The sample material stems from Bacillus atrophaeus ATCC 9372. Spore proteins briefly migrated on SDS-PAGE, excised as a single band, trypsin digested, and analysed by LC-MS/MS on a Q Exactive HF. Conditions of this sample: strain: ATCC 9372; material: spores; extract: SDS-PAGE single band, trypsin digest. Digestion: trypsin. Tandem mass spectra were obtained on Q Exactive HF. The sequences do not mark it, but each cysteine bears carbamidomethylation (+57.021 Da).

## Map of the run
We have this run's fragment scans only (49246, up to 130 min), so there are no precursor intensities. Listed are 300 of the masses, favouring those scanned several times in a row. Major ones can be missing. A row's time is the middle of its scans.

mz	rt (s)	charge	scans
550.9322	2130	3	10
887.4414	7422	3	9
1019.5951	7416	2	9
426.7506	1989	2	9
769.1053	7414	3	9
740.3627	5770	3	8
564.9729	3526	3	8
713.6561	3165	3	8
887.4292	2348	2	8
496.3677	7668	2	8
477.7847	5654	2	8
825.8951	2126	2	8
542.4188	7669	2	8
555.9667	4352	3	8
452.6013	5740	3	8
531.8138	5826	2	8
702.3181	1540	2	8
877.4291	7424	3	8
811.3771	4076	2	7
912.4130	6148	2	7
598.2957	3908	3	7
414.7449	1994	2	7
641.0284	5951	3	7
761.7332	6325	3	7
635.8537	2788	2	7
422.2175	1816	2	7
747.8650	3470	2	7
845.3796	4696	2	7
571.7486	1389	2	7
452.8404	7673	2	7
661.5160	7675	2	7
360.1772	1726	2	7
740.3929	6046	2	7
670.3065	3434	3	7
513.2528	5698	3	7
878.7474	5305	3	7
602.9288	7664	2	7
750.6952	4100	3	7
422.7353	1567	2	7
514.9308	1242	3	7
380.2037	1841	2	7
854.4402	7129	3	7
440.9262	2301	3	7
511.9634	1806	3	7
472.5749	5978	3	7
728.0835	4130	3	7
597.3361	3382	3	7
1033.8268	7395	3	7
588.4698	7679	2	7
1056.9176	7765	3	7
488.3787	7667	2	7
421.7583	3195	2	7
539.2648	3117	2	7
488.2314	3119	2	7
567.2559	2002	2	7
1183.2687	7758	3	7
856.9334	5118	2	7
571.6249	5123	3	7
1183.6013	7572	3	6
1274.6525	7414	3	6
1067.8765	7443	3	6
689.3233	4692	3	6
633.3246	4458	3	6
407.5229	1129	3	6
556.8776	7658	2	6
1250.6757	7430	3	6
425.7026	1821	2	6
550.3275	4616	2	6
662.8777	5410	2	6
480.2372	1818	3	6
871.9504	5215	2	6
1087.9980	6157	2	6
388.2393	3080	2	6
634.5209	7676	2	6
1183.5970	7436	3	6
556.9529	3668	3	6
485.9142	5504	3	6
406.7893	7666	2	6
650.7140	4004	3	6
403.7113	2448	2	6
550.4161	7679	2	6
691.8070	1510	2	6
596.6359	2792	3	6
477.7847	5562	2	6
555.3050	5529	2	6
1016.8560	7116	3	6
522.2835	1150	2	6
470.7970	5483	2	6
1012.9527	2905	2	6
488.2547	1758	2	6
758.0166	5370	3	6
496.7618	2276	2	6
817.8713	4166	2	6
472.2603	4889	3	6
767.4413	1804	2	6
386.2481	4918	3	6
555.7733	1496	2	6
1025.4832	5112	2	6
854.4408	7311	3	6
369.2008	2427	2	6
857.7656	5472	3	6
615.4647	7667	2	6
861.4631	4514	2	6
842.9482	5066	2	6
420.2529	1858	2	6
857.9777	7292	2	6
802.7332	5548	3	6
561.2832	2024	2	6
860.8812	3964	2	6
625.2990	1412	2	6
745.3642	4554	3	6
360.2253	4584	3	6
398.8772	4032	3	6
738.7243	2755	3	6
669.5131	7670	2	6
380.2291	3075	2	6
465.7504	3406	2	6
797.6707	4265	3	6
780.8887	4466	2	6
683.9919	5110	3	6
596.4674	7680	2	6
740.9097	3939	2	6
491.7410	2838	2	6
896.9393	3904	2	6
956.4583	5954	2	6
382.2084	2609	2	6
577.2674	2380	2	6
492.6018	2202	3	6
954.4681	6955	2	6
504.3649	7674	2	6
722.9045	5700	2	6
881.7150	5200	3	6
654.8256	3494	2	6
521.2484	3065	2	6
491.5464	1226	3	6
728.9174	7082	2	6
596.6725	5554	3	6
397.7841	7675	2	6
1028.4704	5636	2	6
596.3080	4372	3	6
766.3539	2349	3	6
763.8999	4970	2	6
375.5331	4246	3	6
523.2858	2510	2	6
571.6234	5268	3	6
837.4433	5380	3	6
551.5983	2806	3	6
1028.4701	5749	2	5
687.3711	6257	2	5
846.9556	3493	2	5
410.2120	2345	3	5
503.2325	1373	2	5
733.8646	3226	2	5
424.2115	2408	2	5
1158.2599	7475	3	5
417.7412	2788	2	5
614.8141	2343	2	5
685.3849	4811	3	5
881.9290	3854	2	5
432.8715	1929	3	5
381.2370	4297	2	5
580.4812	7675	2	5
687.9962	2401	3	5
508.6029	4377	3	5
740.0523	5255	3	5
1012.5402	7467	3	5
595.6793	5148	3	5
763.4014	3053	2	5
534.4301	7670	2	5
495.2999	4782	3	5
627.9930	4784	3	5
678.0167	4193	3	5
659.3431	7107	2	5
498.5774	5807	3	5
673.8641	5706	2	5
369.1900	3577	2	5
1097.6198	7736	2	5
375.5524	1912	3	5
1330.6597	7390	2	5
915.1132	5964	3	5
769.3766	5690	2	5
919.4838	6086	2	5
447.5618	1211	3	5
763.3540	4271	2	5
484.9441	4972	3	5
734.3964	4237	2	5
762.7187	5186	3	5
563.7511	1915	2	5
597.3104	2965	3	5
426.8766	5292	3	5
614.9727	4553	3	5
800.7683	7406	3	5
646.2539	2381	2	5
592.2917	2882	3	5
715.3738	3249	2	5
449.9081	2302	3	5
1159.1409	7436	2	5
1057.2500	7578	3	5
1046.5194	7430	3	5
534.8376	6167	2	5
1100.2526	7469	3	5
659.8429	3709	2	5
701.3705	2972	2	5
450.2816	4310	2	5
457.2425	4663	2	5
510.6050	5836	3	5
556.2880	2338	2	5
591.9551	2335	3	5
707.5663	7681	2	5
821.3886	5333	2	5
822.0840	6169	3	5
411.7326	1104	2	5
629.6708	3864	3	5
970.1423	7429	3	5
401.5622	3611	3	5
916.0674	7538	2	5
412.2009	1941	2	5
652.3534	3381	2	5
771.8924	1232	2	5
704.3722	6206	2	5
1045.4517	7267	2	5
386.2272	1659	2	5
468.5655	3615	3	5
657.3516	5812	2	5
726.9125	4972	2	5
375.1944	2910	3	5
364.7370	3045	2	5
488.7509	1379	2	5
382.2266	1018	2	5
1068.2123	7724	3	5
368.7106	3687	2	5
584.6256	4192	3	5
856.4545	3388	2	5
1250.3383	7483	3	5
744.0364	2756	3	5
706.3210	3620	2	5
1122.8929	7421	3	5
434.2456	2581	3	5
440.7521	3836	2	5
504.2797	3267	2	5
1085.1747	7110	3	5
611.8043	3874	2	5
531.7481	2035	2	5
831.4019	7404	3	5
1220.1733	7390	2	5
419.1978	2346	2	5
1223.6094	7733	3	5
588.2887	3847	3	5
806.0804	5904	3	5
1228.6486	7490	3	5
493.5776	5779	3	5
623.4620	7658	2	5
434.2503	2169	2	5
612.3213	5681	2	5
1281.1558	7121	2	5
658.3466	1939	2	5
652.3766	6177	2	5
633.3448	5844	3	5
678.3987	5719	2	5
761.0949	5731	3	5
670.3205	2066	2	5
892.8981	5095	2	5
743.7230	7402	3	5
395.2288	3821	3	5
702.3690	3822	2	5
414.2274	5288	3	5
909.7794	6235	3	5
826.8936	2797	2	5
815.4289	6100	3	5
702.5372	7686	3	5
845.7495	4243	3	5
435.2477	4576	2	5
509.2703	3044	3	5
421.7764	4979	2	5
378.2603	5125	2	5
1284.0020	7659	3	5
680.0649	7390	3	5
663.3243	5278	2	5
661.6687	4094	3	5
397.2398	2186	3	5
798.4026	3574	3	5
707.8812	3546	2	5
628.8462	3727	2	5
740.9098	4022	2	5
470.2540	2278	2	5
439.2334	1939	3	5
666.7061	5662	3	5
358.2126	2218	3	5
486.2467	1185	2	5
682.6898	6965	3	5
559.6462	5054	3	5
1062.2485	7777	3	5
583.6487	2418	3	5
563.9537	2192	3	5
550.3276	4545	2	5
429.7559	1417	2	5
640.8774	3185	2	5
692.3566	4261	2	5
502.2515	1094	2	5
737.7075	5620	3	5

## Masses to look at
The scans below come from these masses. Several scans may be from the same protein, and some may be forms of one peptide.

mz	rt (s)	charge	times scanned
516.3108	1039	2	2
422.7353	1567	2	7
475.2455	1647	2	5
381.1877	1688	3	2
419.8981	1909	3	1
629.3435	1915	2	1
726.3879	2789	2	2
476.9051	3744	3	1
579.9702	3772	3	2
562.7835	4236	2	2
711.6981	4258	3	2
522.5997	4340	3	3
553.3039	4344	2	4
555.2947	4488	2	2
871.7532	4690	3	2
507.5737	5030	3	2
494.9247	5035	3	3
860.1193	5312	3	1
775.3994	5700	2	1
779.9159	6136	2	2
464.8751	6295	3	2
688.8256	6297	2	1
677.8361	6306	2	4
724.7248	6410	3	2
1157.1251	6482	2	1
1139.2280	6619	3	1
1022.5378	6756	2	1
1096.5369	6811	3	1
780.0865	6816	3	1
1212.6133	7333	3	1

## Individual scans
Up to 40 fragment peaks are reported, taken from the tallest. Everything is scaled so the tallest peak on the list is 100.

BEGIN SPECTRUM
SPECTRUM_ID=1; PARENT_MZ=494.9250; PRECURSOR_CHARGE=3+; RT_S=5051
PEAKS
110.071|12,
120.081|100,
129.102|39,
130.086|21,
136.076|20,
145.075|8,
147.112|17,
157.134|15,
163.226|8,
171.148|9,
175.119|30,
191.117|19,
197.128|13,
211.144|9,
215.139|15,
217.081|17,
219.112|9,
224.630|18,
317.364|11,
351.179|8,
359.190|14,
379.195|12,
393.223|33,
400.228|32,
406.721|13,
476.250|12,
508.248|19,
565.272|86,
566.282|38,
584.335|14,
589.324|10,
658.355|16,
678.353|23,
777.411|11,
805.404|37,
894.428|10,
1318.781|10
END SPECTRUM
Leading candidate: KYSPISELGDFAR - near certain, 99%
Peak assignments: 175.119 y1 | 393.223 y3 | 508.248 y4 | 565.272 y5 | 678.353 y6 | 894.428 y8 | 379.195 b3 | 476.250 b4 | 589.324 b5 | 805.404 b7 | 658.355 b6-H2O | 777.411 a7 | 191.117 internal FA-CO | 211.144 internal PI | 217.081 internal SE | 219.112 internal FA | 120.081 F immonium | 136.076 Y immonium

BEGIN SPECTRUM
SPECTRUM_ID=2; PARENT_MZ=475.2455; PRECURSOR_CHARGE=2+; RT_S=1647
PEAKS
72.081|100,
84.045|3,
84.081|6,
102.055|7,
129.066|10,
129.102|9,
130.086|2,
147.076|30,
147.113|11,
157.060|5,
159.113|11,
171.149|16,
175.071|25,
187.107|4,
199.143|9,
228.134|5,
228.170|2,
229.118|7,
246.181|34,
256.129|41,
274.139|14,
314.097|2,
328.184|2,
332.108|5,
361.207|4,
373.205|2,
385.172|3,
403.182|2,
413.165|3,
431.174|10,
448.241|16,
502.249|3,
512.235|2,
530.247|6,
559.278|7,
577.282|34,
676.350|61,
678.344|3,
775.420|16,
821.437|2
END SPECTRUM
Leading candidate: SSVVESDVK - near certain, 99%
Peak assignments: 147.113 y1 | 246.181 y2 | 361.207 y3 | 448.241 y4 | 577.282 y5 | 676.350 y6 | 775.420 y7 | 175.071 b2 | 274.139 b3 | 373.205 b4 | 502.249 b5 | 129.102 y1-H2O | 130.086 y1-NH3 | 228.170 y2-H2O | 157.060 b2-H2O | 256.129 b3-H2O | 147.076 a2 | 159.113 internal SV-CO | 171.149 internal VV-CO | 187.107 internal SV | 199.143 internal VV | 229.118 internal VE | 314.097 internal ESD-H2O | 328.184 internal VVE | 332.108 internal ESD | 431.174 internal VESD | 72.081 V immonium | 84.045 E-H2O immonium | 84.081 K-NH3 immonium | 102.055 E immonium

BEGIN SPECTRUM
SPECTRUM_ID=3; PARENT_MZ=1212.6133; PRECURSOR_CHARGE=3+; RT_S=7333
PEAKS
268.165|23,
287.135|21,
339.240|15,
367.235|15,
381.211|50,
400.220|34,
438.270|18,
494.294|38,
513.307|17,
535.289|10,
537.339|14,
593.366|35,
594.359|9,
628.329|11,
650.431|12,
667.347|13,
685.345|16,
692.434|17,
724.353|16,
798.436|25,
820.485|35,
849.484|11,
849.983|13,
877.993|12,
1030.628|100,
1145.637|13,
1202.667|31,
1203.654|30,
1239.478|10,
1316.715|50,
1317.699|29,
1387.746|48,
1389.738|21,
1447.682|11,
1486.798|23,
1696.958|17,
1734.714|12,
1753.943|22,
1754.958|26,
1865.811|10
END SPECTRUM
Leading candidate: SAQLLDGIDEDM[Oxidation]NSYTIGPIVANGDPIGAVVIFSK - near certain, 99%
Peak assignments: 381.211 y3 | 494.294 y4 | 593.366 y5 | 692.434 y6 | 820.485 y8 | 1030.628 y10 | 1145.637 y11 | 1202.667 y12 | 1316.715 y13 | 1387.746 y14 | 1486.798 y15 | 1696.958 y17 | 287.135 b3 | 400.220 b4 | 513.307 b5 | 628.329 b6 | 685.345 b7 | 798.436 b8 | 667.347 b7-H2O | 1865.811 b17-NH3 | 268.165 internal IGP | 367.235 internal GPIV | 438.270 internal PIGAV | 537.339 internal PIGAVV

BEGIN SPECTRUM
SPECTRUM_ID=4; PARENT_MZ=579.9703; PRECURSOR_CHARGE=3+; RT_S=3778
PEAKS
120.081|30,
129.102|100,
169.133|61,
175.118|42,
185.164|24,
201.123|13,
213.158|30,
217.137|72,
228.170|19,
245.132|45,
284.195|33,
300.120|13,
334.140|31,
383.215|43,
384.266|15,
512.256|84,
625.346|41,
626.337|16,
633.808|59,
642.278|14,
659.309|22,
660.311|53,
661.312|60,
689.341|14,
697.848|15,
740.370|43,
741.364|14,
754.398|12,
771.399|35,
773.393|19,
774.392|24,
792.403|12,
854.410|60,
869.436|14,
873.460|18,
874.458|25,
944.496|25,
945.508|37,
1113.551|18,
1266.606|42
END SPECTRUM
Leading candidate: IMVKPDSINDLEAHR - near certain, 99%
Peak assignments: 175.118 y1 | 383.215 y3 | 512.256 y4 | 625.346 y5 | 740.370 y6 | 854.410 y7 | 1266.606 y11 | 633.808 y11++ | 697.848 y12++ | 245.132 b2 | 771.399 b7 | 1113.551 b10 | 689.341 y12-NH3++ | 773.393 b14-H2O++ | 217.137 a2 | 201.123 internal SI | 228.170 internal VK | 300.120 internal PDS

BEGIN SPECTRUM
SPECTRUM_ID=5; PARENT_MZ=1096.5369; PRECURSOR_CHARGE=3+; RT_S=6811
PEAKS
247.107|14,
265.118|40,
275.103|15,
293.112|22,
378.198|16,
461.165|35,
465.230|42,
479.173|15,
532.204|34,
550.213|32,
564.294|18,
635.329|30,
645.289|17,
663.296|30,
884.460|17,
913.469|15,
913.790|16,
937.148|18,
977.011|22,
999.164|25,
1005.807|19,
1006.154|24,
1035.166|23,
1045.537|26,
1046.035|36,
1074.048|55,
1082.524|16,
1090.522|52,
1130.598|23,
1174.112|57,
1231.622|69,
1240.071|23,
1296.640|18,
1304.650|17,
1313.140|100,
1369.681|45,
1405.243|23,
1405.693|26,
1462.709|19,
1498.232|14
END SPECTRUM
Leading candidate: EYADALYDSLGHSVLICDRDVFIAVSGSSK - near certain, 99%
Peak assignments: 378.198 y4 | 465.230 y5 | 564.294 y6 | 635.329 y7 | 977.011 y18++ | 1045.537 y19++ | 1074.048 y20++ | 1130.598 y21++ | 1174.112 y22++ | 1231.622 y23++ | 1313.140 y24++ | 1369.681 y25++ | 1462.709 y27++ | 1498.232 y28++ | 999.164 y28+++ | 293.112 b2 | 479.173 b4 | 550.213 b5 | 663.296 b6 | 1304.650 y24-NH3++ | 275.103 b2-H2O | 461.165 b4-H2O | 532.204 b5-H2O | 645.289 b6-H2O | 265.118 a2 | 1090.522 precursor-H2O+++ | 1046.035 y19++ M+1

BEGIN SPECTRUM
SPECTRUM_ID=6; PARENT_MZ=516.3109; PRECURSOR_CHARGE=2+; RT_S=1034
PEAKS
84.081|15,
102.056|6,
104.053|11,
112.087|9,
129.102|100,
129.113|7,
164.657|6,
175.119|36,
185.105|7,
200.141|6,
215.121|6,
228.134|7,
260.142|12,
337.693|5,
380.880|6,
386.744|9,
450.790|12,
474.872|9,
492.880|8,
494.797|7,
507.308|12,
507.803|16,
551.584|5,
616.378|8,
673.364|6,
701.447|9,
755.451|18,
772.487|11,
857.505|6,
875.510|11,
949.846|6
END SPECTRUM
Leading candidate: MKATGIVRR - near certain, 98%
Peak assignments: 175.119 y1 | 701.447 y6 | 772.487 y7 | 386.744 y7++ | 450.790 y8++ | 260.142 b2 | 857.505 b8 | 755.451 y7-NH3 | 507.308 precursor-H2O++ | 507.803 precursor-NH3++ | 84.081 K-NH3 immonium | 104.053 M immonium | 112.087 R-NH3 immonium | 129.113 R immonium

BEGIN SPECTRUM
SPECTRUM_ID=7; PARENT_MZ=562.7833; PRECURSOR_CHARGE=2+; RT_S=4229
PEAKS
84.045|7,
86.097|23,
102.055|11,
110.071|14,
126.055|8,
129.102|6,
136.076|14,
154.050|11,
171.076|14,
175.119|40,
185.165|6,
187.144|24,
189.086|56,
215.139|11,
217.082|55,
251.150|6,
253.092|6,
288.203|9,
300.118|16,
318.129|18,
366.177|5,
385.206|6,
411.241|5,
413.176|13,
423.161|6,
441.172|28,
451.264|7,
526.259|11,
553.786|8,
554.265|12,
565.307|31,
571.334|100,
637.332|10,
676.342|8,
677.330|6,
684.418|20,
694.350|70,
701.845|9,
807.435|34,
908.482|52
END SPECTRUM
Leading candidate: SETLENYIR - near certain, 99%
Peak assignments: 175.119 y1 | 288.203 y2 | 451.264 y3 | 565.307 y4 | 694.350 y5 | 807.435 y6 | 908.482 y7 | 217.082 b2 | 318.129 b3 | 676.342 y5-H2O | 677.330 y5-NH3 | 300.118 b3-H2O | 189.086 a2 | 554.265 precursor-NH3++ | 187.144 internal TL-CO | 215.139 internal TL | 84.045 E-H2O immonium | 86.097 L/I immonium | 102.055 E immonium | 136.076 Y immonium

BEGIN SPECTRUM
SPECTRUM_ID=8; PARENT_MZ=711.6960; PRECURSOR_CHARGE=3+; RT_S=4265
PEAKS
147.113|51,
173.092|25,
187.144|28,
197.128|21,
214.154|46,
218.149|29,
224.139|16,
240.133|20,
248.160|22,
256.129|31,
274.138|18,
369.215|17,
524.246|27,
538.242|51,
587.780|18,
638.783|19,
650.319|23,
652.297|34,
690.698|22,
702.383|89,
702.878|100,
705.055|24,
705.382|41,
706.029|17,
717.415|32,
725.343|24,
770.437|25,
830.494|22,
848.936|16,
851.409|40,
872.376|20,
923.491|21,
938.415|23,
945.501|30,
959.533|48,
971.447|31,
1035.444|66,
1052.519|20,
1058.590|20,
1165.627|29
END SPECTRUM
Leading candidate: AIDHEVEGSHVEIGVELATK - very likely, 90%
Peak assignments: 147.113 y1 | 248.160 y2 | 717.415 y7 | 830.494 y8 | 959.533 y9 | 1058.590 y10 | 848.936 y16++ | 650.319 y18+++ | 938.415 b9 | 538.242 b10++ | 587.780 b11++ | 652.297 b12++ | 851.409 b16++ | 706.029 precursor-NH3+++
Looks chimeric with: TATIYM[Oxidation]TFENSK, 2+, precursor 711.33. Ions: 173.092 b2 | 274.138 b3 | 725.343 y6 | 872.376 y7 | 1035.444 y8

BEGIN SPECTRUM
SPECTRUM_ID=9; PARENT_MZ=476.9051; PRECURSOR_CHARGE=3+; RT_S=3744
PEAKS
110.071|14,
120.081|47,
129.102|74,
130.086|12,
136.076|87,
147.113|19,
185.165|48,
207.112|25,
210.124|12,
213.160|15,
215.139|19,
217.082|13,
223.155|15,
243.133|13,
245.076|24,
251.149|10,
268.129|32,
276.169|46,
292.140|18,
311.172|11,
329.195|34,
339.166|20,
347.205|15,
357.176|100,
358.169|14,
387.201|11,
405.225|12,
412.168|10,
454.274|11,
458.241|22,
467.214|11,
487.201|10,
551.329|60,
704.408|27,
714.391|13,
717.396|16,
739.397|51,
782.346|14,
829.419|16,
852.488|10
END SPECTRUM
Leading candidate: IEDELDYPGHIK - near certain, 99%
Peak assignments: 147.113 y1 | 454.274 y4 | 551.329 y5 | 276.169 y5++ | 714.391 y6 | 829.419 y7 | 243.133 b2 | 487.201 b4 | 129.102 y1-H2O | 130.086 y1-NH3 | 215.139 a2 | 292.140 internal PGH | 405.225 internal PGHI | 110.071 H immonium | 136.076 Y immonium

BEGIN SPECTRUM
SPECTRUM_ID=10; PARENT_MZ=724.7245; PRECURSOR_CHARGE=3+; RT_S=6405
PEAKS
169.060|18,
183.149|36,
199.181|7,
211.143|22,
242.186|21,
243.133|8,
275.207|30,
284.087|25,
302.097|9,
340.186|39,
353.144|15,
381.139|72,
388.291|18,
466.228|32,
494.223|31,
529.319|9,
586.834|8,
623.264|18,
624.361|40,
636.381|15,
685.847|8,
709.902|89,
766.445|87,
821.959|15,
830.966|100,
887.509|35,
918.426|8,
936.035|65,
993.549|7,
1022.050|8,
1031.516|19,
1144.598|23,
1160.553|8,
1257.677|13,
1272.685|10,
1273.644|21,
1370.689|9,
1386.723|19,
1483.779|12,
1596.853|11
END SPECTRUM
Leading candidate: EGDPLEIFVDRDGEVILKK - near certain, 99%
Peak assignments: 275.207 y2 | 388.291 y3 | 529.319 y9++ | 586.834 y10++ | 709.902 y12++ | 766.445 y13++ | 830.966 y14++ | 887.509 y15++ | 936.035 y16++ | 624.361 y16+++ | 993.549 y17++ | 1022.050 y18++ | 302.097 b3 | 821.959 y14-H2O++ | 169.060 b2-H2O | 284.087 b3-H2O | 381.139 b4-H2O | 494.223 b5-H2O | 623.264 b6-H2O | 183.149 internal PL-CO | 211.143 internal PL | 242.186 internal LK | 243.133 internal LE | 340.186 internal PLE

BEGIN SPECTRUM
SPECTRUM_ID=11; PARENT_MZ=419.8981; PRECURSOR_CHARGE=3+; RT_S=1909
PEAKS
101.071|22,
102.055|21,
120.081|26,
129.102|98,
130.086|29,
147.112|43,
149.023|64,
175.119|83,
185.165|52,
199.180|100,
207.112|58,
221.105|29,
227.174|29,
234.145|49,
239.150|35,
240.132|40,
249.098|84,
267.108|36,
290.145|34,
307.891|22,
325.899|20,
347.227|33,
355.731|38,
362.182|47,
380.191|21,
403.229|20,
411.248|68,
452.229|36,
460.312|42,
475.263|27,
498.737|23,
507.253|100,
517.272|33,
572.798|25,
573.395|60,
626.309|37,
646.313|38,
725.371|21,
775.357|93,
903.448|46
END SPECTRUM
Leading candidate: LLQKEENLDR - near certain, 99%
Peak assignments: 175.119 y1 | 290.145 y2 | 403.229 y3 | 517.272 y4 | 646.313 y5 | 775.357 y6 | 903.448 y7 | 452.229 y7++ | 572.798 y9++ | 227.174 b2 | 507.253 y8-H2O++ | 199.180 a2 | 101.071 Q immonium | 102.055 E immonium
Looks chimeric with: EHILLSK, 2+, precursor 420.25. Ions: 147.112 y1 | 234.145 y2 | 267.108 b2 | 347.227 y3 | 380.191 b3 | 460.312 y4 | 573.395 y5

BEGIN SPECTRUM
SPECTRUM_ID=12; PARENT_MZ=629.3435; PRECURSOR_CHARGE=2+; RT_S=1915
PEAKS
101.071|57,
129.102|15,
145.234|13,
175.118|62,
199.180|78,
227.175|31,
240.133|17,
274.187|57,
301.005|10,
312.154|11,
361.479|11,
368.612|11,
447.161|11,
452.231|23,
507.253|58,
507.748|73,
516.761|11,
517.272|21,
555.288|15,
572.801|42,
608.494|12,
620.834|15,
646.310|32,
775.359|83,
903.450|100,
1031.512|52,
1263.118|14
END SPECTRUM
The same neutral mass as scan 11, at another charge and at about the same time. The peaks in common include that scan's b2, y1, y4, y5, y6, y7, y7++ and y9++.
Leading candidate: LLQKEENLDR - near certain, 99%
Peak assignments: 175.118 y1 | 517.272 y4 | 646.310 y5 | 775.359 y6 | 903.450 y7 | 452.231 y7++ | 1031.512 y8 | 572.801 y9++ | 227.175 b2 | 507.253 y8-H2O++ | 507.748 y8-NH3++ | 199.180 a2 | 620.834 precursor-NH3++ | 101.071 Q immonium

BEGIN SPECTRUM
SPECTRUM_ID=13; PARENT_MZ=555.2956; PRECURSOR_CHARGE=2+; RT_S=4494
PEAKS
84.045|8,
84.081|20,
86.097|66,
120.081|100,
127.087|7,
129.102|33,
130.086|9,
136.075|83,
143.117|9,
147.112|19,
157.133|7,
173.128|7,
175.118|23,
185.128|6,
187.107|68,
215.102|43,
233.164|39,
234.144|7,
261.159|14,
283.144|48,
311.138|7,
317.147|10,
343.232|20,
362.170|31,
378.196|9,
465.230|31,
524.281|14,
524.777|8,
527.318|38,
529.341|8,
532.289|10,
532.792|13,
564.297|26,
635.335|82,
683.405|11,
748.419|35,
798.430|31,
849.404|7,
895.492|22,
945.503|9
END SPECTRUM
Relative to scan 5, this peptide measures about 2178.01 Da lighter. The peaks in common include that scan's y4, y5, y6 and y7.
Leading candidate: DVFIAVSGSSK - near certain, 99%
Peak assignments: 147.112 y1 | 234.144 y2 | 378.196 y4 | 465.230 y5 | 564.297 y6 | 635.335 y7 | 748.419 y8 | 895.492 y9 | 215.102 b2 | 362.170 b3 | 129.102 y1-H2O | 130.086 y1-NH3 | 187.107 a2 | 157.133 internal IA-CO | 185.128 internal IA | 233.164 internal FI-CO | 261.159 internal FI | 84.081 K-NH3 immonium | 86.097 L/I immonium | 120.081 F immonium

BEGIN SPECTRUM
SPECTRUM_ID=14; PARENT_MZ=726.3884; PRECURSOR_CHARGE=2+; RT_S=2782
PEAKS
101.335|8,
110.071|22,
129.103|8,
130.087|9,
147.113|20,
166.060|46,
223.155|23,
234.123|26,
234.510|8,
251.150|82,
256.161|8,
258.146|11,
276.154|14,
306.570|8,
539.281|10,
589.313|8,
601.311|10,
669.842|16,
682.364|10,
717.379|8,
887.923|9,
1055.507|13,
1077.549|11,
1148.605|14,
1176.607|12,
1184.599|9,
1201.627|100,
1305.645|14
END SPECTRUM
Leading candidate: IHPARIEEMVEK - very likely, 90%
Peak assignments: 147.113 y1 | 276.154 y2 | 1201.627 y10 | 601.311 y10++ | 669.842 y11++ | 251.150 b2 | 1077.549 b9 | 539.281 b9++ | 1176.607 b10 | 1305.645 b11 | 129.103 y1-H2O | 130.087 y1-NH3 | 258.146 y2-H2O | 1184.599 y10-NH3 | 223.155 a2 | 717.379 precursor-H2O++ | 110.071 H immonium

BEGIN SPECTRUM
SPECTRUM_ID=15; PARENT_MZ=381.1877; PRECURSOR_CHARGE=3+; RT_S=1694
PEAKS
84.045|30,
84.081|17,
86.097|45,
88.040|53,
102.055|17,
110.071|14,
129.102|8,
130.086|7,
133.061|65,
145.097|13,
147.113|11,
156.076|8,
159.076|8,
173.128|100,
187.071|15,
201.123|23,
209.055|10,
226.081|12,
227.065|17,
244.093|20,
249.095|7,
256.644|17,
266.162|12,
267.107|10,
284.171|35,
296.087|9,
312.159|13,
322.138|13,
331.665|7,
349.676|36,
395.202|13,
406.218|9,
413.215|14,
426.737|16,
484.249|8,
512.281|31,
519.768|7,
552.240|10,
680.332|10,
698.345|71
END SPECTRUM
Leading candidate: DQSLGEVEHK - near certain, 99%
Peak assignments: 147.113 y1 | 284.171 y2 | 413.215 y3 | 512.281 y4 | 256.644 y4++ | 698.345 y6 | 349.676 y6++ | 406.218 y7++ | 244.093 b2 | 129.102 y1-H2O | 130.086 y1-NH3 | 266.162 y2-H2O | 395.202 y3-H2O | 312.159 y5-H2O++ | 680.332 y6-H2O | 226.081 b2-H2O | 227.065 b2-NH3 | 88.040 a1 | 159.076 internal GE-CO | 173.128 internal SL-CO | 187.071 internal GE | 201.123 internal SL | 249.095 internal EH-H2O | 267.107 internal EH | 84.045 E-H2O immonium | 84.081 K-NH3 immonium | 86.097 L/I immonium | 102.055 E immonium | 110.071 H immonium

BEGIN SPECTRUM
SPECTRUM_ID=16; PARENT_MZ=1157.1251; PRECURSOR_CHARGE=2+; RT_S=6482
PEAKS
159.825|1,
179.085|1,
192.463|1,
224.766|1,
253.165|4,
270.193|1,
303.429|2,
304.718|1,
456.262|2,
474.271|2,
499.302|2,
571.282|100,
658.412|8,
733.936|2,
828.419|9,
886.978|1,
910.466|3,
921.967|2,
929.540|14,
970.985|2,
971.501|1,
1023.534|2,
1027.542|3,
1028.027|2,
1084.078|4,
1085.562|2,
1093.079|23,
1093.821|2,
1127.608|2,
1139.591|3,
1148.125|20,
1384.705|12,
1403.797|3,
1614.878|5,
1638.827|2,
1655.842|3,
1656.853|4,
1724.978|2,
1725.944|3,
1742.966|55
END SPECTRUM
Leading candidate: IREGDPLEIFVDRDGEVILK - near certain, 99%
Peak assignments: 658.412 y6 | 929.540 y8 | 1403.797 y12 | 1742.966 y15 | 270.193 b2 | 456.262 b4 | 571.282 b5 | 910.466 b8 | 1023.534 b9 | 1384.705 b12 | 1655.842 b14 | 828.419 b14++ | 970.985 b17++ | 1027.542 b18++ | 1084.078 b19++ | 1724.978 y15-H2O | 1725.944 y15-NH3 | 253.165 b2-NH3 | 1638.827 b14-NH3 | 1148.125 precursor-H2O++ | 1656.853 b14 M+1

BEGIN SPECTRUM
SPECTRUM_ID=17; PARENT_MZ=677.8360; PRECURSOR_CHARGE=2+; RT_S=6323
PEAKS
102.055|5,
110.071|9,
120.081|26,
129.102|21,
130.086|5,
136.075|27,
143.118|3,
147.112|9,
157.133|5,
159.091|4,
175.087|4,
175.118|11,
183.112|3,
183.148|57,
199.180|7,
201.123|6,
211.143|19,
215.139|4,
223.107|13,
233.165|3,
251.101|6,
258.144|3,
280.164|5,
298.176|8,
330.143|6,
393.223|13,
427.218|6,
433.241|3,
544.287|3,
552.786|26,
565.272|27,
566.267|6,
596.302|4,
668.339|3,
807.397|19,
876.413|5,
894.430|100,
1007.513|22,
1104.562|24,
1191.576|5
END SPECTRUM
Compared with scan 1, this peptide measures about 128.10 Da lighter. Recurring here: that scan's y1, y3, y5 and y8. Shifted by that mass: scan 1's b3 to 251.101 (b2 here).
Leading candidate: YSPISELGDFAR - near certain, 99%
Peak assignments: 175.118 y1 | 393.223 y3 | 565.272 y5 | 807.397 y7 | 894.430 y8 | 1007.513 y9 | 1104.562 y10 | 552.786 y10++ | 596.302 y11++ | 251.101 b2 | 876.413 y8-H2O | 330.143 b3-H2O | 223.107 a2 | 183.112 internal IS-H2O | 183.148 internal PI-CO | 201.123 internal IS | 211.143 internal PI | 280.164 internal SPI-H2O | 298.176 internal SPI | 427.218 internal PISE | 102.055 E immonium | 120.081 F immonium | 136.075 Y immonium

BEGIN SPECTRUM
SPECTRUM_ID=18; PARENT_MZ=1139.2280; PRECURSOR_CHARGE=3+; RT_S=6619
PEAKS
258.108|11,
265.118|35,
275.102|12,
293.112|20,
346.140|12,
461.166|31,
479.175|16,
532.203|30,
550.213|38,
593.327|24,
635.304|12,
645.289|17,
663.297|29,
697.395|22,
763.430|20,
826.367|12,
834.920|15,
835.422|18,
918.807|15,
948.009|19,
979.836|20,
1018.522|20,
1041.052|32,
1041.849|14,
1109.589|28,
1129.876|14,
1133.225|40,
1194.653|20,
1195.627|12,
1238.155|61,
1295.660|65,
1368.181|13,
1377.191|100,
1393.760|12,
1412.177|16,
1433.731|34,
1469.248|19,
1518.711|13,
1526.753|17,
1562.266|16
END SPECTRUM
Compared with scan 5, this peptide measures about 128.07 Da heavier. Shared peaks include that scan's b2, b4, b5 and b6. Moved by the same mass, divided by the ion's charge: scan 5's y18++ to 1041.052 (y19++ here), y19++ to 1109.589 (y20++ here), y21++ to 1194.653 (y22++ here), y22++ to 1238.155 (y23++ here), y23++ to 1295.660 (y24++ here).
Leading candidate: EYADALYDSLGHSVLICDRDVFIAVSGSSKK - near certain, 99%
Peak assignments: 593.327 y6 | 763.430 y8 | 1393.760 y13 | 697.395 y13++ | 834.920 y15++ | 948.009 y17++ | 1041.052 y19++ | 1109.589 y20++ | 1194.653 y22++ | 1238.155 y23++ | 1295.660 y24++ | 1377.191 y25++ | 1433.731 y26++ | 1469.248 y27++ | 1526.753 y28++ | 1562.266 y29++ | 293.112 b2 | 479.175 b4 | 550.213 b5 | 663.297 b6 | 826.367 b7 | 1412.177 b25++ | 1368.181 y25-H2O++ | 275.102 b2-H2O | 346.140 b3-H2O | 461.166 b4-H2O | 532.203 b5-H2O | 645.289 b6-H2O | 1518.711 b28-H2O++ | 265.118 a2 | 635.304 a6 | 1133.225 precursor-H2O+++ | 258.108 internal ADA | 835.422 y15++ M+1

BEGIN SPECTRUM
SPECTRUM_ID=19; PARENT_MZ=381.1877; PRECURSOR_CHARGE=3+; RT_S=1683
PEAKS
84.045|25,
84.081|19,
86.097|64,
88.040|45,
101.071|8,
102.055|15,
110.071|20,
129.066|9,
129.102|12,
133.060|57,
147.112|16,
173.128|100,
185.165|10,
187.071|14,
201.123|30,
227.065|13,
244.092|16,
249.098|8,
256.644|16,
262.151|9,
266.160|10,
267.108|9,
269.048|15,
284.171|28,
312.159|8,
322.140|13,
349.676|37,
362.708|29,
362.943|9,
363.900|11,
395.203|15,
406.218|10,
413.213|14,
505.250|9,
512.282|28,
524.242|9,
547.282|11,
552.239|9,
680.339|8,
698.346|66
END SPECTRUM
The same precursor as scan 15 and at about the same time. Shared peaks include scan 15's y1, y2, y3, y4, y4++, y6, y6++ and y7++.
Leading candidate: DQSLGEVEHK - near certain, 99%
Peak assignments: 147.112 y1 | 284.171 y2 | 413.213 y3 | 512.282 y4 | 256.644 y4++ | 698.346 y6 | 349.676 y6++ | 406.218 y7++ | 244.092 b2 | 129.102 y1-H2O | 266.160 y2-H2O | 395.203 y3-H2O | 312.159 y5-H2O++ | 680.339 y6-H2O | 505.250 y9-NH3++ | 227.065 b2-NH3 | 88.040 a1 | 173.128 internal SL-CO | 187.071 internal GE | 201.123 internal SL | 249.098 internal EH-H2O | 267.108 internal EH | 84.045 E-H2O immonium | 84.081 K-NH3 immonium | 86.097 L/I immonium | 101.071 Q immonium | 102.055 E immonium | 110.071 H immonium

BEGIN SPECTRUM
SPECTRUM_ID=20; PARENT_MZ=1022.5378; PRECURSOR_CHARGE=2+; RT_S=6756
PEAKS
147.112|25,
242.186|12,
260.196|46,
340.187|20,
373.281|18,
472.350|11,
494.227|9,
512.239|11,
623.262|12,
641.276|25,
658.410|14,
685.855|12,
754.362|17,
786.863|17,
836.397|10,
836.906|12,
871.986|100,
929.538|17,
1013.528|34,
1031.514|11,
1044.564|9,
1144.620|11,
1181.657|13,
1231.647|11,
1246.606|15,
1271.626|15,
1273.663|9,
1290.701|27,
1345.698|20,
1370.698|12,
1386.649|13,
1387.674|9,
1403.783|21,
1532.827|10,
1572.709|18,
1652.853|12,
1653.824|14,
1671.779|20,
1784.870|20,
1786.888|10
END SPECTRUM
Compared with scan 10, the neutral mass is about 128.09 Da lighter. Shifted by that mass, divided by the ion's charge: scan 10's y2 to 147.112 (y1 here), y3 to 260.196 (y2 here), y16++ to 871.986 (y15++ here).
Leading candidate: EGDPLEIFVDRDGEVILK - near certain, 99%
Peak assignments: 147.112 y1 | 260.196 y2 | 373.281 y3 | 472.350 y4 | 658.410 y6 | 929.538 y8 | 1044.564 y9 | 1290.701 y11 | 1403.783 y12 | 1532.827 y13 | 871.986 y15++ | 512.239 b5 | 641.276 b6 | 754.362 b7 | 1271.626 b11 | 1386.649 b12 | 1572.709 b14 | 786.863 b14++ | 1671.779 b15 | 836.397 b15++ | 1784.870 b16 | 242.186 y2-H2O | 1273.663 y11-NH3 | 494.227 b5-H2O | 623.262 b6-H2O | 1013.528 precursor-H2O++ | 340.187 internal PLE

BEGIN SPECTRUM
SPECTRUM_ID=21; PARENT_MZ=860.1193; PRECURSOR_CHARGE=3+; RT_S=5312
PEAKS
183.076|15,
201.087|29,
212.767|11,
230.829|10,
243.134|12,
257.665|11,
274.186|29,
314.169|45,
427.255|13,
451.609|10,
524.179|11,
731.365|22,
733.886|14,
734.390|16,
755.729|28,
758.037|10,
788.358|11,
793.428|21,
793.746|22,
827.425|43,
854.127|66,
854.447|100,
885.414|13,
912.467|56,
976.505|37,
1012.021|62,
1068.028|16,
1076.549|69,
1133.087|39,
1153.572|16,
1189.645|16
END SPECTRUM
Leading candidate: EALLEAKDEIHTLRIDAEQEVR - very likely, 90%
Peak assignments: 274.186 y2 | 731.365 y6 | 733.886 y12++ | 912.467 y15++ | 976.505 y16++ | 1012.021 y17++ | 1076.549 y18++ | 1133.087 y19++ | 755.729 y19+++ | 1189.645 y20++ | 793.428 y20+++ | 201.087 b2 | 314.169 b3 | 427.255 b4 | 1068.028 y18-NH3++ | 183.076 b2-H2O | 854.127 precursor-H2O+++ | 854.447 precursor-NH3+++ | 243.134 internal LE | 734.390 y12++ M+1

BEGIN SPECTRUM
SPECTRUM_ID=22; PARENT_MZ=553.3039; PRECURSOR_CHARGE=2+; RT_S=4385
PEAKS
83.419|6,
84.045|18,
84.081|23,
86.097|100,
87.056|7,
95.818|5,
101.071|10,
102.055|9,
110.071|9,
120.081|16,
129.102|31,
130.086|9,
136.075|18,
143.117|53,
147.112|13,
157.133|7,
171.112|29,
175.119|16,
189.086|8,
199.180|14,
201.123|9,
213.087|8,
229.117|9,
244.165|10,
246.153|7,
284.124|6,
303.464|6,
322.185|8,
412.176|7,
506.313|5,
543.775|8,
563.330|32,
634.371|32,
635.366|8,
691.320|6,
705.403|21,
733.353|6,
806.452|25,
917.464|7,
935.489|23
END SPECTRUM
Leading candidate: AVETAAGFLAR - near certain, 99%
Peak assignments: 175.119 y1 | 246.153 y2 | 506.313 y4 | 563.330 y5 | 634.371 y6 | 705.403 y7 | 806.452 y8 | 935.489 y9 | 171.112 b2 | 143.117 a2 | 201.123 internal VE-CO | 229.117 internal VE | 84.045 E-H2O immonium | 86.097 L/I immonium | 102.055 E immonium | 120.081 F immonium

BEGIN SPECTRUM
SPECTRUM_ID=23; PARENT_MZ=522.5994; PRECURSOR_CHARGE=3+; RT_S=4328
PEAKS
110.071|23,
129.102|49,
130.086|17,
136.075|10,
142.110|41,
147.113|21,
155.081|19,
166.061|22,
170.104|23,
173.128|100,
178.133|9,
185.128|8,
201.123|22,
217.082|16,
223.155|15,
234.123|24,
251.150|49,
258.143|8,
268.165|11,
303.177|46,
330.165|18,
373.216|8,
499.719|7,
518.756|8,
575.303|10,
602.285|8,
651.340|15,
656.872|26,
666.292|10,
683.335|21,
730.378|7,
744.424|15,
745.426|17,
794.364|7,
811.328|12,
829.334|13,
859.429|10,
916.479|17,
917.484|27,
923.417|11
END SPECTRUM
Leading candidate: SISELLEKTM[Oxidation]DQR - near certain, 99%
Peak assignments: 303.177 y2 | 923.417 y7 | 518.756 y8++ | 575.303 y9++ | 683.335 y11++ | 201.123 b2 | 602.285 y5-CH4SO | 730.378 y6-CH4SO | 859.429 y7-CH4SO | 651.340 y11-CH4SO++ | 173.128 a2 | 330.165 internal ISE

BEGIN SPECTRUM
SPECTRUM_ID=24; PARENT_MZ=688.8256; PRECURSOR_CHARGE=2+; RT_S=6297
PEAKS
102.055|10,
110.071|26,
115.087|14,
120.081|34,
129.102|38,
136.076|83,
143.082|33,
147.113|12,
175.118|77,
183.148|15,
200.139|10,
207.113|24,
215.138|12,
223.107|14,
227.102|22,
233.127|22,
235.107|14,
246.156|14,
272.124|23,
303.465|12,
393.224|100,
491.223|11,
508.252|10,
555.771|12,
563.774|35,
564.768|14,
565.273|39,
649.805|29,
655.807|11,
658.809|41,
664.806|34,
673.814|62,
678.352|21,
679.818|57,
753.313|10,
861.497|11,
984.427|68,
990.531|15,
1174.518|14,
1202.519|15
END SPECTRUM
Relative to scan 17, the neutral mass is about 21.98 Da heavier. Recurring here: that scan's y1, y3 and y5. Moved by the same mass, divided by the ion's charge: that scan's y10++ to 563.774.
Leading candidate: YSPISELGDFAR with a sodium ion in place of a proton (+21.982 Da); the site is not settled - very likely, 90%
Peak assignments: 175.118 y1 | 246.156 y2 | 393.224 y3 | 508.252 y4 | 565.273 y5 | 678.352 y6 | 563.774 y10++ | 984.427 b9 | 1202.519 b11 | 491.223 y4-NH3 | 223.107 a2 | 679.818 precursor-H2O++ | 120.081 F immonium | 136.076 Y immonium

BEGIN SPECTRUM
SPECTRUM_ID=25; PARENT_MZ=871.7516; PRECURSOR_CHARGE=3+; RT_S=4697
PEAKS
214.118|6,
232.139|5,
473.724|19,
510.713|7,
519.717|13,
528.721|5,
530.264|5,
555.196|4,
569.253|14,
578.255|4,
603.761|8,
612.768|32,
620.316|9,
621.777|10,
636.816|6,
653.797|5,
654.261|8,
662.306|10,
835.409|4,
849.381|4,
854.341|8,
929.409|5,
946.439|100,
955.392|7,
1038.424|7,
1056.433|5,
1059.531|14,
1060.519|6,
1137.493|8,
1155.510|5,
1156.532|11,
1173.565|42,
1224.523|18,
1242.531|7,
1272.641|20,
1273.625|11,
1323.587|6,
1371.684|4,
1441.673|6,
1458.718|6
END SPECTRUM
Leading candidate: CAADHVAETTVSVVNLPNDEMKGR - near certain, 99%
Peak assignments: 232.139 y2 | 620.316 y5 | 849.381 y7 | 946.439 y8 | 473.724 y8++ | 1059.531 y9 | 530.264 y9++ | 1173.565 y10 | 1272.641 y11 | 636.816 y11++ | 1371.684 y12 | 1458.718 y13 | 555.196 b5 | 654.261 b6 | 854.341 b8 | 955.392 b9 | 1056.433 b10 | 528.721 b10++ | 1155.510 b11 | 578.255 b11++ | 1242.531 b12 | 621.777 b12++ | 929.409 y8-NH3 | 1156.532 y10-NH3 | 1038.424 b10-H2O | 519.717 b10-H2O++ | 1137.493 b11-H2O | 569.253 b11-H2O++ | 1224.523 b12-H2O | 612.768 b12-H2O++ | 1323.587 b13-H2O | 662.306 b13-H2O++ | 214.118 internal VN

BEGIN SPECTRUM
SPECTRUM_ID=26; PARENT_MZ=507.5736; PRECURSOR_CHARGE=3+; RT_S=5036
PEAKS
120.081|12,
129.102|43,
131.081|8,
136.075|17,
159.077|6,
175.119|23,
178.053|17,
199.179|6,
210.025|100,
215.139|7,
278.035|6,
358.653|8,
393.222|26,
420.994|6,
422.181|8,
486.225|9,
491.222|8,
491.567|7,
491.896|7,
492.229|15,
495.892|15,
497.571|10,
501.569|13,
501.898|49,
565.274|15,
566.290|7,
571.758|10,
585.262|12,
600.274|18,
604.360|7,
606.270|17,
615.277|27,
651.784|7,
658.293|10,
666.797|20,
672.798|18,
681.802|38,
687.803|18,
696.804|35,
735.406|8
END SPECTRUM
Against scan 1, the neutral mass is about 37.95 Da heavier. Recurring here: that scan's y1, y3 and y5.
Leading candidate: KYSPISELGDFAR + a calcium ion in place of two protons (+37.947 Da) (site open) - very likely, 90%
Peak assignments: 175.119 y1 | 393.222 y3 | 565.274 y5 | 571.758 y10++ | 615.277 y11++ | 696.804 y12++ | 422.181 b7++ | 491.222 y4-NH3 | 606.270 y11-H2O++ | 687.803 y12-H2O++ | 501.569 precursor-H2O+++ | 501.898 precursor-NH3+++ | 120.081 F immonium | 136.075 Y immonium

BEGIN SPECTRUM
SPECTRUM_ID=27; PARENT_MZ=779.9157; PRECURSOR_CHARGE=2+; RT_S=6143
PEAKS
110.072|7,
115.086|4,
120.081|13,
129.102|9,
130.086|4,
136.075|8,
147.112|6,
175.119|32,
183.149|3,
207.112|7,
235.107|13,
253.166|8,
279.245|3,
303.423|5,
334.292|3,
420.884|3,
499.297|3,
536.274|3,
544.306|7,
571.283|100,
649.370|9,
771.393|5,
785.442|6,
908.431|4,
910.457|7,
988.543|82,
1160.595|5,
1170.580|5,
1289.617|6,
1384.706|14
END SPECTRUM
Relative to scan 16, this peptide measures about 754.42 Da lighter. The peaks in common include that scan's b5, b8 and b12. Moved by the same mass: that scan's y8 to 175.119 (y1 here), y12 to 649.370 (y5 here), y15 to 988.543 (y8 here).
Leading candidate: IREGDPLEIFVDR - near certain, 99%
Peak assignments: 175.119 y1 | 536.274 y4 | 649.370 y5 | 988.543 y8 | 1160.595 y10 | 1289.617 y11 | 571.283 b5 | 910.457 b8 | 1384.706 b12 | 253.166 b2-NH3 | 771.393 precursor-NH3++ | 120.081 F immonium

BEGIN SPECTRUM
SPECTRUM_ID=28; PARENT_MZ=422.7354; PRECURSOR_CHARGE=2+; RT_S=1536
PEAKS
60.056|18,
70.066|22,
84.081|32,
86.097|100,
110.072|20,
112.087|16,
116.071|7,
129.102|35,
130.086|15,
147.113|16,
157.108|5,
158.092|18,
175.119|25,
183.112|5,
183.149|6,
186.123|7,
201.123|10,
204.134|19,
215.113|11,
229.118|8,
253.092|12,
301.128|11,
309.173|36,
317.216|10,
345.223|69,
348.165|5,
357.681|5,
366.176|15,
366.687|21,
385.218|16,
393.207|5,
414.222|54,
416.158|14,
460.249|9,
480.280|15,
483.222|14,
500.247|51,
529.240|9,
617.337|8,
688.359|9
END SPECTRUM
Leading candidate: RIDDLGR - near certain, 99%
Peak assignments: 175.119 y1 | 345.223 y3 | 460.249 y4 | 688.359 y6 | 385.218 b3 | 500.247 b4 | 157.108 y1-H2O | 158.092 y1-NH3 | 215.113 y2-NH3 | 483.222 b4-NH3 | 414.222 precursor-NH3++ | 201.123 internal ID-CO | 229.118 internal ID | 86.097 L/I immonium | 112.087 R-NH3 immonium

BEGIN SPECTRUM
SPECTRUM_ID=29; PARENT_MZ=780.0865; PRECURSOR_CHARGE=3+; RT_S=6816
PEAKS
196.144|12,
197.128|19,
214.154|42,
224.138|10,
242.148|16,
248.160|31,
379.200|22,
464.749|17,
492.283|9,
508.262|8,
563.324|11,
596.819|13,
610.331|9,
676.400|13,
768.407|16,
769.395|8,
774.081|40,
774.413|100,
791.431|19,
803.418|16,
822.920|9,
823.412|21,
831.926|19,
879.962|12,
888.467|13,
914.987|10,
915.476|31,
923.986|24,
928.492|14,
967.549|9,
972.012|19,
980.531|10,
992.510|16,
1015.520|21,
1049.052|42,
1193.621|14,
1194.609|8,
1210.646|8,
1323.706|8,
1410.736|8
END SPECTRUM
Leading candidate: QIILDRVENELSHDIAIMTK - near certain, 99%
Peak assignments: 248.160 y2 | 379.200 y3 | 492.283 y4 | 563.324 y5 | 676.400 y6 | 791.431 y7 | 928.492 y8 | 464.749 y8++ | 1015.520 y9 | 508.262 y9++ | 992.510 y17++ | 1049.052 y18++ | 242.148 b2 | 967.549 b8 | 1210.646 b10 | 1323.706 b11 | 1410.736 b12 | 774.413 b13++ | 831.926 b14++ | 888.467 b15++ | 923.986 b16++ | 980.531 b17++ | 224.138 b2-H2O | 1193.621 b10-NH3 | 596.819 b10-H2O++ | 822.920 b14-H2O++ | 823.412 b14-NH3++ | 879.962 b15-NH3++ | 914.987 b16-H2O++ | 915.476 b16-NH3++ | 972.012 b17-NH3++ | 214.154 a2 | 774.081 precursor-H2O+++

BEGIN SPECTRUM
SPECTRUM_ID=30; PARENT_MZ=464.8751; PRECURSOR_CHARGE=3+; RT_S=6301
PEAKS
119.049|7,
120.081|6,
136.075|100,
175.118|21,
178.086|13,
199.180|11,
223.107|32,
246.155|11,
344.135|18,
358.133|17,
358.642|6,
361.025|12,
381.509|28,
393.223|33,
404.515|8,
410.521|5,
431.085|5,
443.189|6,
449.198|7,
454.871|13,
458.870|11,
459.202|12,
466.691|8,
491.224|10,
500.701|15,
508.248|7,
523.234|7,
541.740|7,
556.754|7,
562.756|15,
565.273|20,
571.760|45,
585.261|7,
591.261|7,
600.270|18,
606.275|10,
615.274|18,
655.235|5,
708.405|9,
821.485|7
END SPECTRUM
Relative to scan 17, the neutral mass is about 37.95 Da heavier. Shared peaks include scan 17's y1, y3 and y5. Shifted by that mass, divided by the ion's charge: scan 17's y10++ to 571.760, y11++ to 615.274.
Leading candidate: YSPISELGDFAR and a calcium ion in place of two protons (+37.947 Da), position not fixed by the fragments - very likely, 90%
Peak assignments: 175.118 y1 | 246.155 y2 | 393.223 y3 | 508.248 y4 | 565.273 y5 | 466.691 y8++ | 523.234 y9++ | 571.760 y10++ | 381.509 y10+++ | 615.274 y11++ | 410.521 y11+++ | 491.224 y4-NH3 | 562.756 y10-H2O++ | 606.275 y11-H2O++ | 223.107 a2 | 458.870 precursor-H2O+++ | 459.202 precursor-NH3+++ | 120.081 F immonium | 136.075 Y immonium

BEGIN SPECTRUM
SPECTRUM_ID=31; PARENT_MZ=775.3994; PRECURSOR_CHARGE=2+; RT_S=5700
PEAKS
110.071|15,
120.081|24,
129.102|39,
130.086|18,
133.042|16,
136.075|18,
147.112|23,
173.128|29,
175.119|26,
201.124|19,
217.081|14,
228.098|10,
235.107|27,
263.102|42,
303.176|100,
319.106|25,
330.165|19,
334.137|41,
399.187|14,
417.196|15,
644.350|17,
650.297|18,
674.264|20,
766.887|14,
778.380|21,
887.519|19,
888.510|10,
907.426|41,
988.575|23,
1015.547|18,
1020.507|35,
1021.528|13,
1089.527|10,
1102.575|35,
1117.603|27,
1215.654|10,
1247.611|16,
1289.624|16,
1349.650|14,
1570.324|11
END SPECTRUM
Against scan 23, the neutral mass is about 15.99 Da lighter. The peaks in common include scan 23's b2 and y2. Shifted by that mass: that scan's y7 to 907.426.
Leading candidate: SISELLEKTMDQR - near certain, 98%
Peak assignments: 175.119 y1 | 303.176 y2 | 650.297 y5 | 778.380 y6 | 907.426 y7 | 1020.507 y8 | 1349.650 y11 | 201.124 b2 | 417.196 b4 | 1247.611 b11 | 399.187 b4-H2O | 173.128 a2 | 766.887 precursor-NH3++ | 330.165 internal ISE

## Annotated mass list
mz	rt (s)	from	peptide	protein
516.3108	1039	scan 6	MKATGIVRR	Transcriptional regulator for sigma-G-dependent genes (A0ABM5M3G8)
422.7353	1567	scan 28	RIDDLGR	Transcriptional regulator for sigma-G-dependent genes (A0ABM5M3G8)
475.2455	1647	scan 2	SSVVESDVK	Transcriptional regulator for sigma-G-dependent genes (A0ABM5M3G8)
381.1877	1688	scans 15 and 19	DQSLGEVEHK	Transcriptional regulator for sigma-G-dependent genes (A0ABM5M3G8)
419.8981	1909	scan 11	LLQKEENLDR	rny
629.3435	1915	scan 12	LLQKEENLDR	rny
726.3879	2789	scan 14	IHPARIEEMVEK	rny
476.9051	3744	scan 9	IEDELDYPGHIK	rny
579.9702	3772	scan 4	IMVKPDSINDLEAHR	rny
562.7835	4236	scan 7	SETLENYIR	rny
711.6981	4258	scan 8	AIDHEVEGSHVEIGVELATK	rny
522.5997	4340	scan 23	SISELLEKTM[Oxidation]DQR	Transcriptional regulator for sigma-G-dependent genes (A0ABM5M3G8)
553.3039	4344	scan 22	AVETAAGFLAR	Transcriptional regulator for sigma-G-dependent genes (A0ABM5M3G8)
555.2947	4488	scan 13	DVFIAVSGSSK	Transcriptional regulator for sigma-G-dependent genes (A0ABM5M3G8)
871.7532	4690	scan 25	CAADHVAETTVSVVNLPNDEMKGR	rny
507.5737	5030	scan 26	KYSPISELGDFAR + a calcium ion in place of two protons (+37.947 Da) (site open)	Transcriptional regulator for sigma-G-dependent genes (A0ABM5M3G8)
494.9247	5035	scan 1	KYSPISELGDFAR	Transcriptional regulator for sigma-G-dependent genes (A0ABM5M3G8)
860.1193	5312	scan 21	EALLEAKDEIHTLRIDAEQEVR	rny
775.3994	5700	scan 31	SISELLEKTMDQR	Transcriptional regulator for sigma-G-dependent genes (A0ABM5M3G8)
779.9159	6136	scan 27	IREGDPLEIFVDR	Transcriptional regulator for sigma-G-dependent genes (A0ABM5M3G8)
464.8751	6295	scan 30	YSPISELGDFAR and a calcium ion in place of two protons (+37.947 Da), position not fixed by the fragments	Transcriptional regulator for sigma-G-dependent genes (A0ABM5M3G8)
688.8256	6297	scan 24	YSPISELGDFAR plus a sodium ion in place of a proton (+21.982 Da), site not determined	Transcriptional regulator for sigma-G-dependent genes (A0ABM5M3G8)
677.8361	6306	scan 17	YSPISELGDFAR	Transcriptional regulator for sigma-G-dependent genes (A0ABM5M3G8)
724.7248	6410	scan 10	EGDPLEIFVDRDGEVILKK	Transcriptional regulator for sigma-G-dependent genes (A0ABM5M3G8)
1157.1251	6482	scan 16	IREGDPLEIFVDRDGEVILK	Transcriptional regulator for sigma-G-dependent genes (A0ABM5M3G8)
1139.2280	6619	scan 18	EYADALYDSLGHSVLICDRDVFIAVSGSSKK	Transcriptional regulator for sigma-G-dependent genes (A0ABM5M3G8)
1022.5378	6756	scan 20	EGDPLEIFVDRDGEVILK	Transcriptional regulator for sigma-G-dependent genes (A0ABM5M3G8)
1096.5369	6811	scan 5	EYADALYDSLGHSVLICDRDVFIAVSGSSK	Transcriptional regulator for sigma-G-dependent genes (A0ABM5M3G8)
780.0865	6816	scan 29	QIILDRVENELSHDIAIMTK	rny
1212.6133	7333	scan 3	SAQLLDGIDEDM[Oxidation]NSYTIGPIVANGDPIGAVVIFSK	Transcriptional regulator for sigma-G-dependent genes (A0ABM5M3G8)

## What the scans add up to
- Scans 1, 2, 3, 5, 6, 10, 13, 15, 16, 17, 18, 19, 20, 22, 23, 24, 26, 27, 28, 30 and 31: 16 peptides of Transcriptional regulator for sigma-G-dependent genes (BATR1942_18890, A0ABM5M3G8). These scans cover residues 1-15, 28-91 and 97-174 of its 178 residues.
- Scans 4, 7, 8, 9, 11, 12, 14, 21, 25 and 29: 9 peptides of Ribonuclease Y (rny, A0ABN3Z8I5). These scans cover residues 57-78, 91-100, 157-176, 201-224, 279-290, 373-392, 435-443, 472-486 and 495-506 of its 520 residues.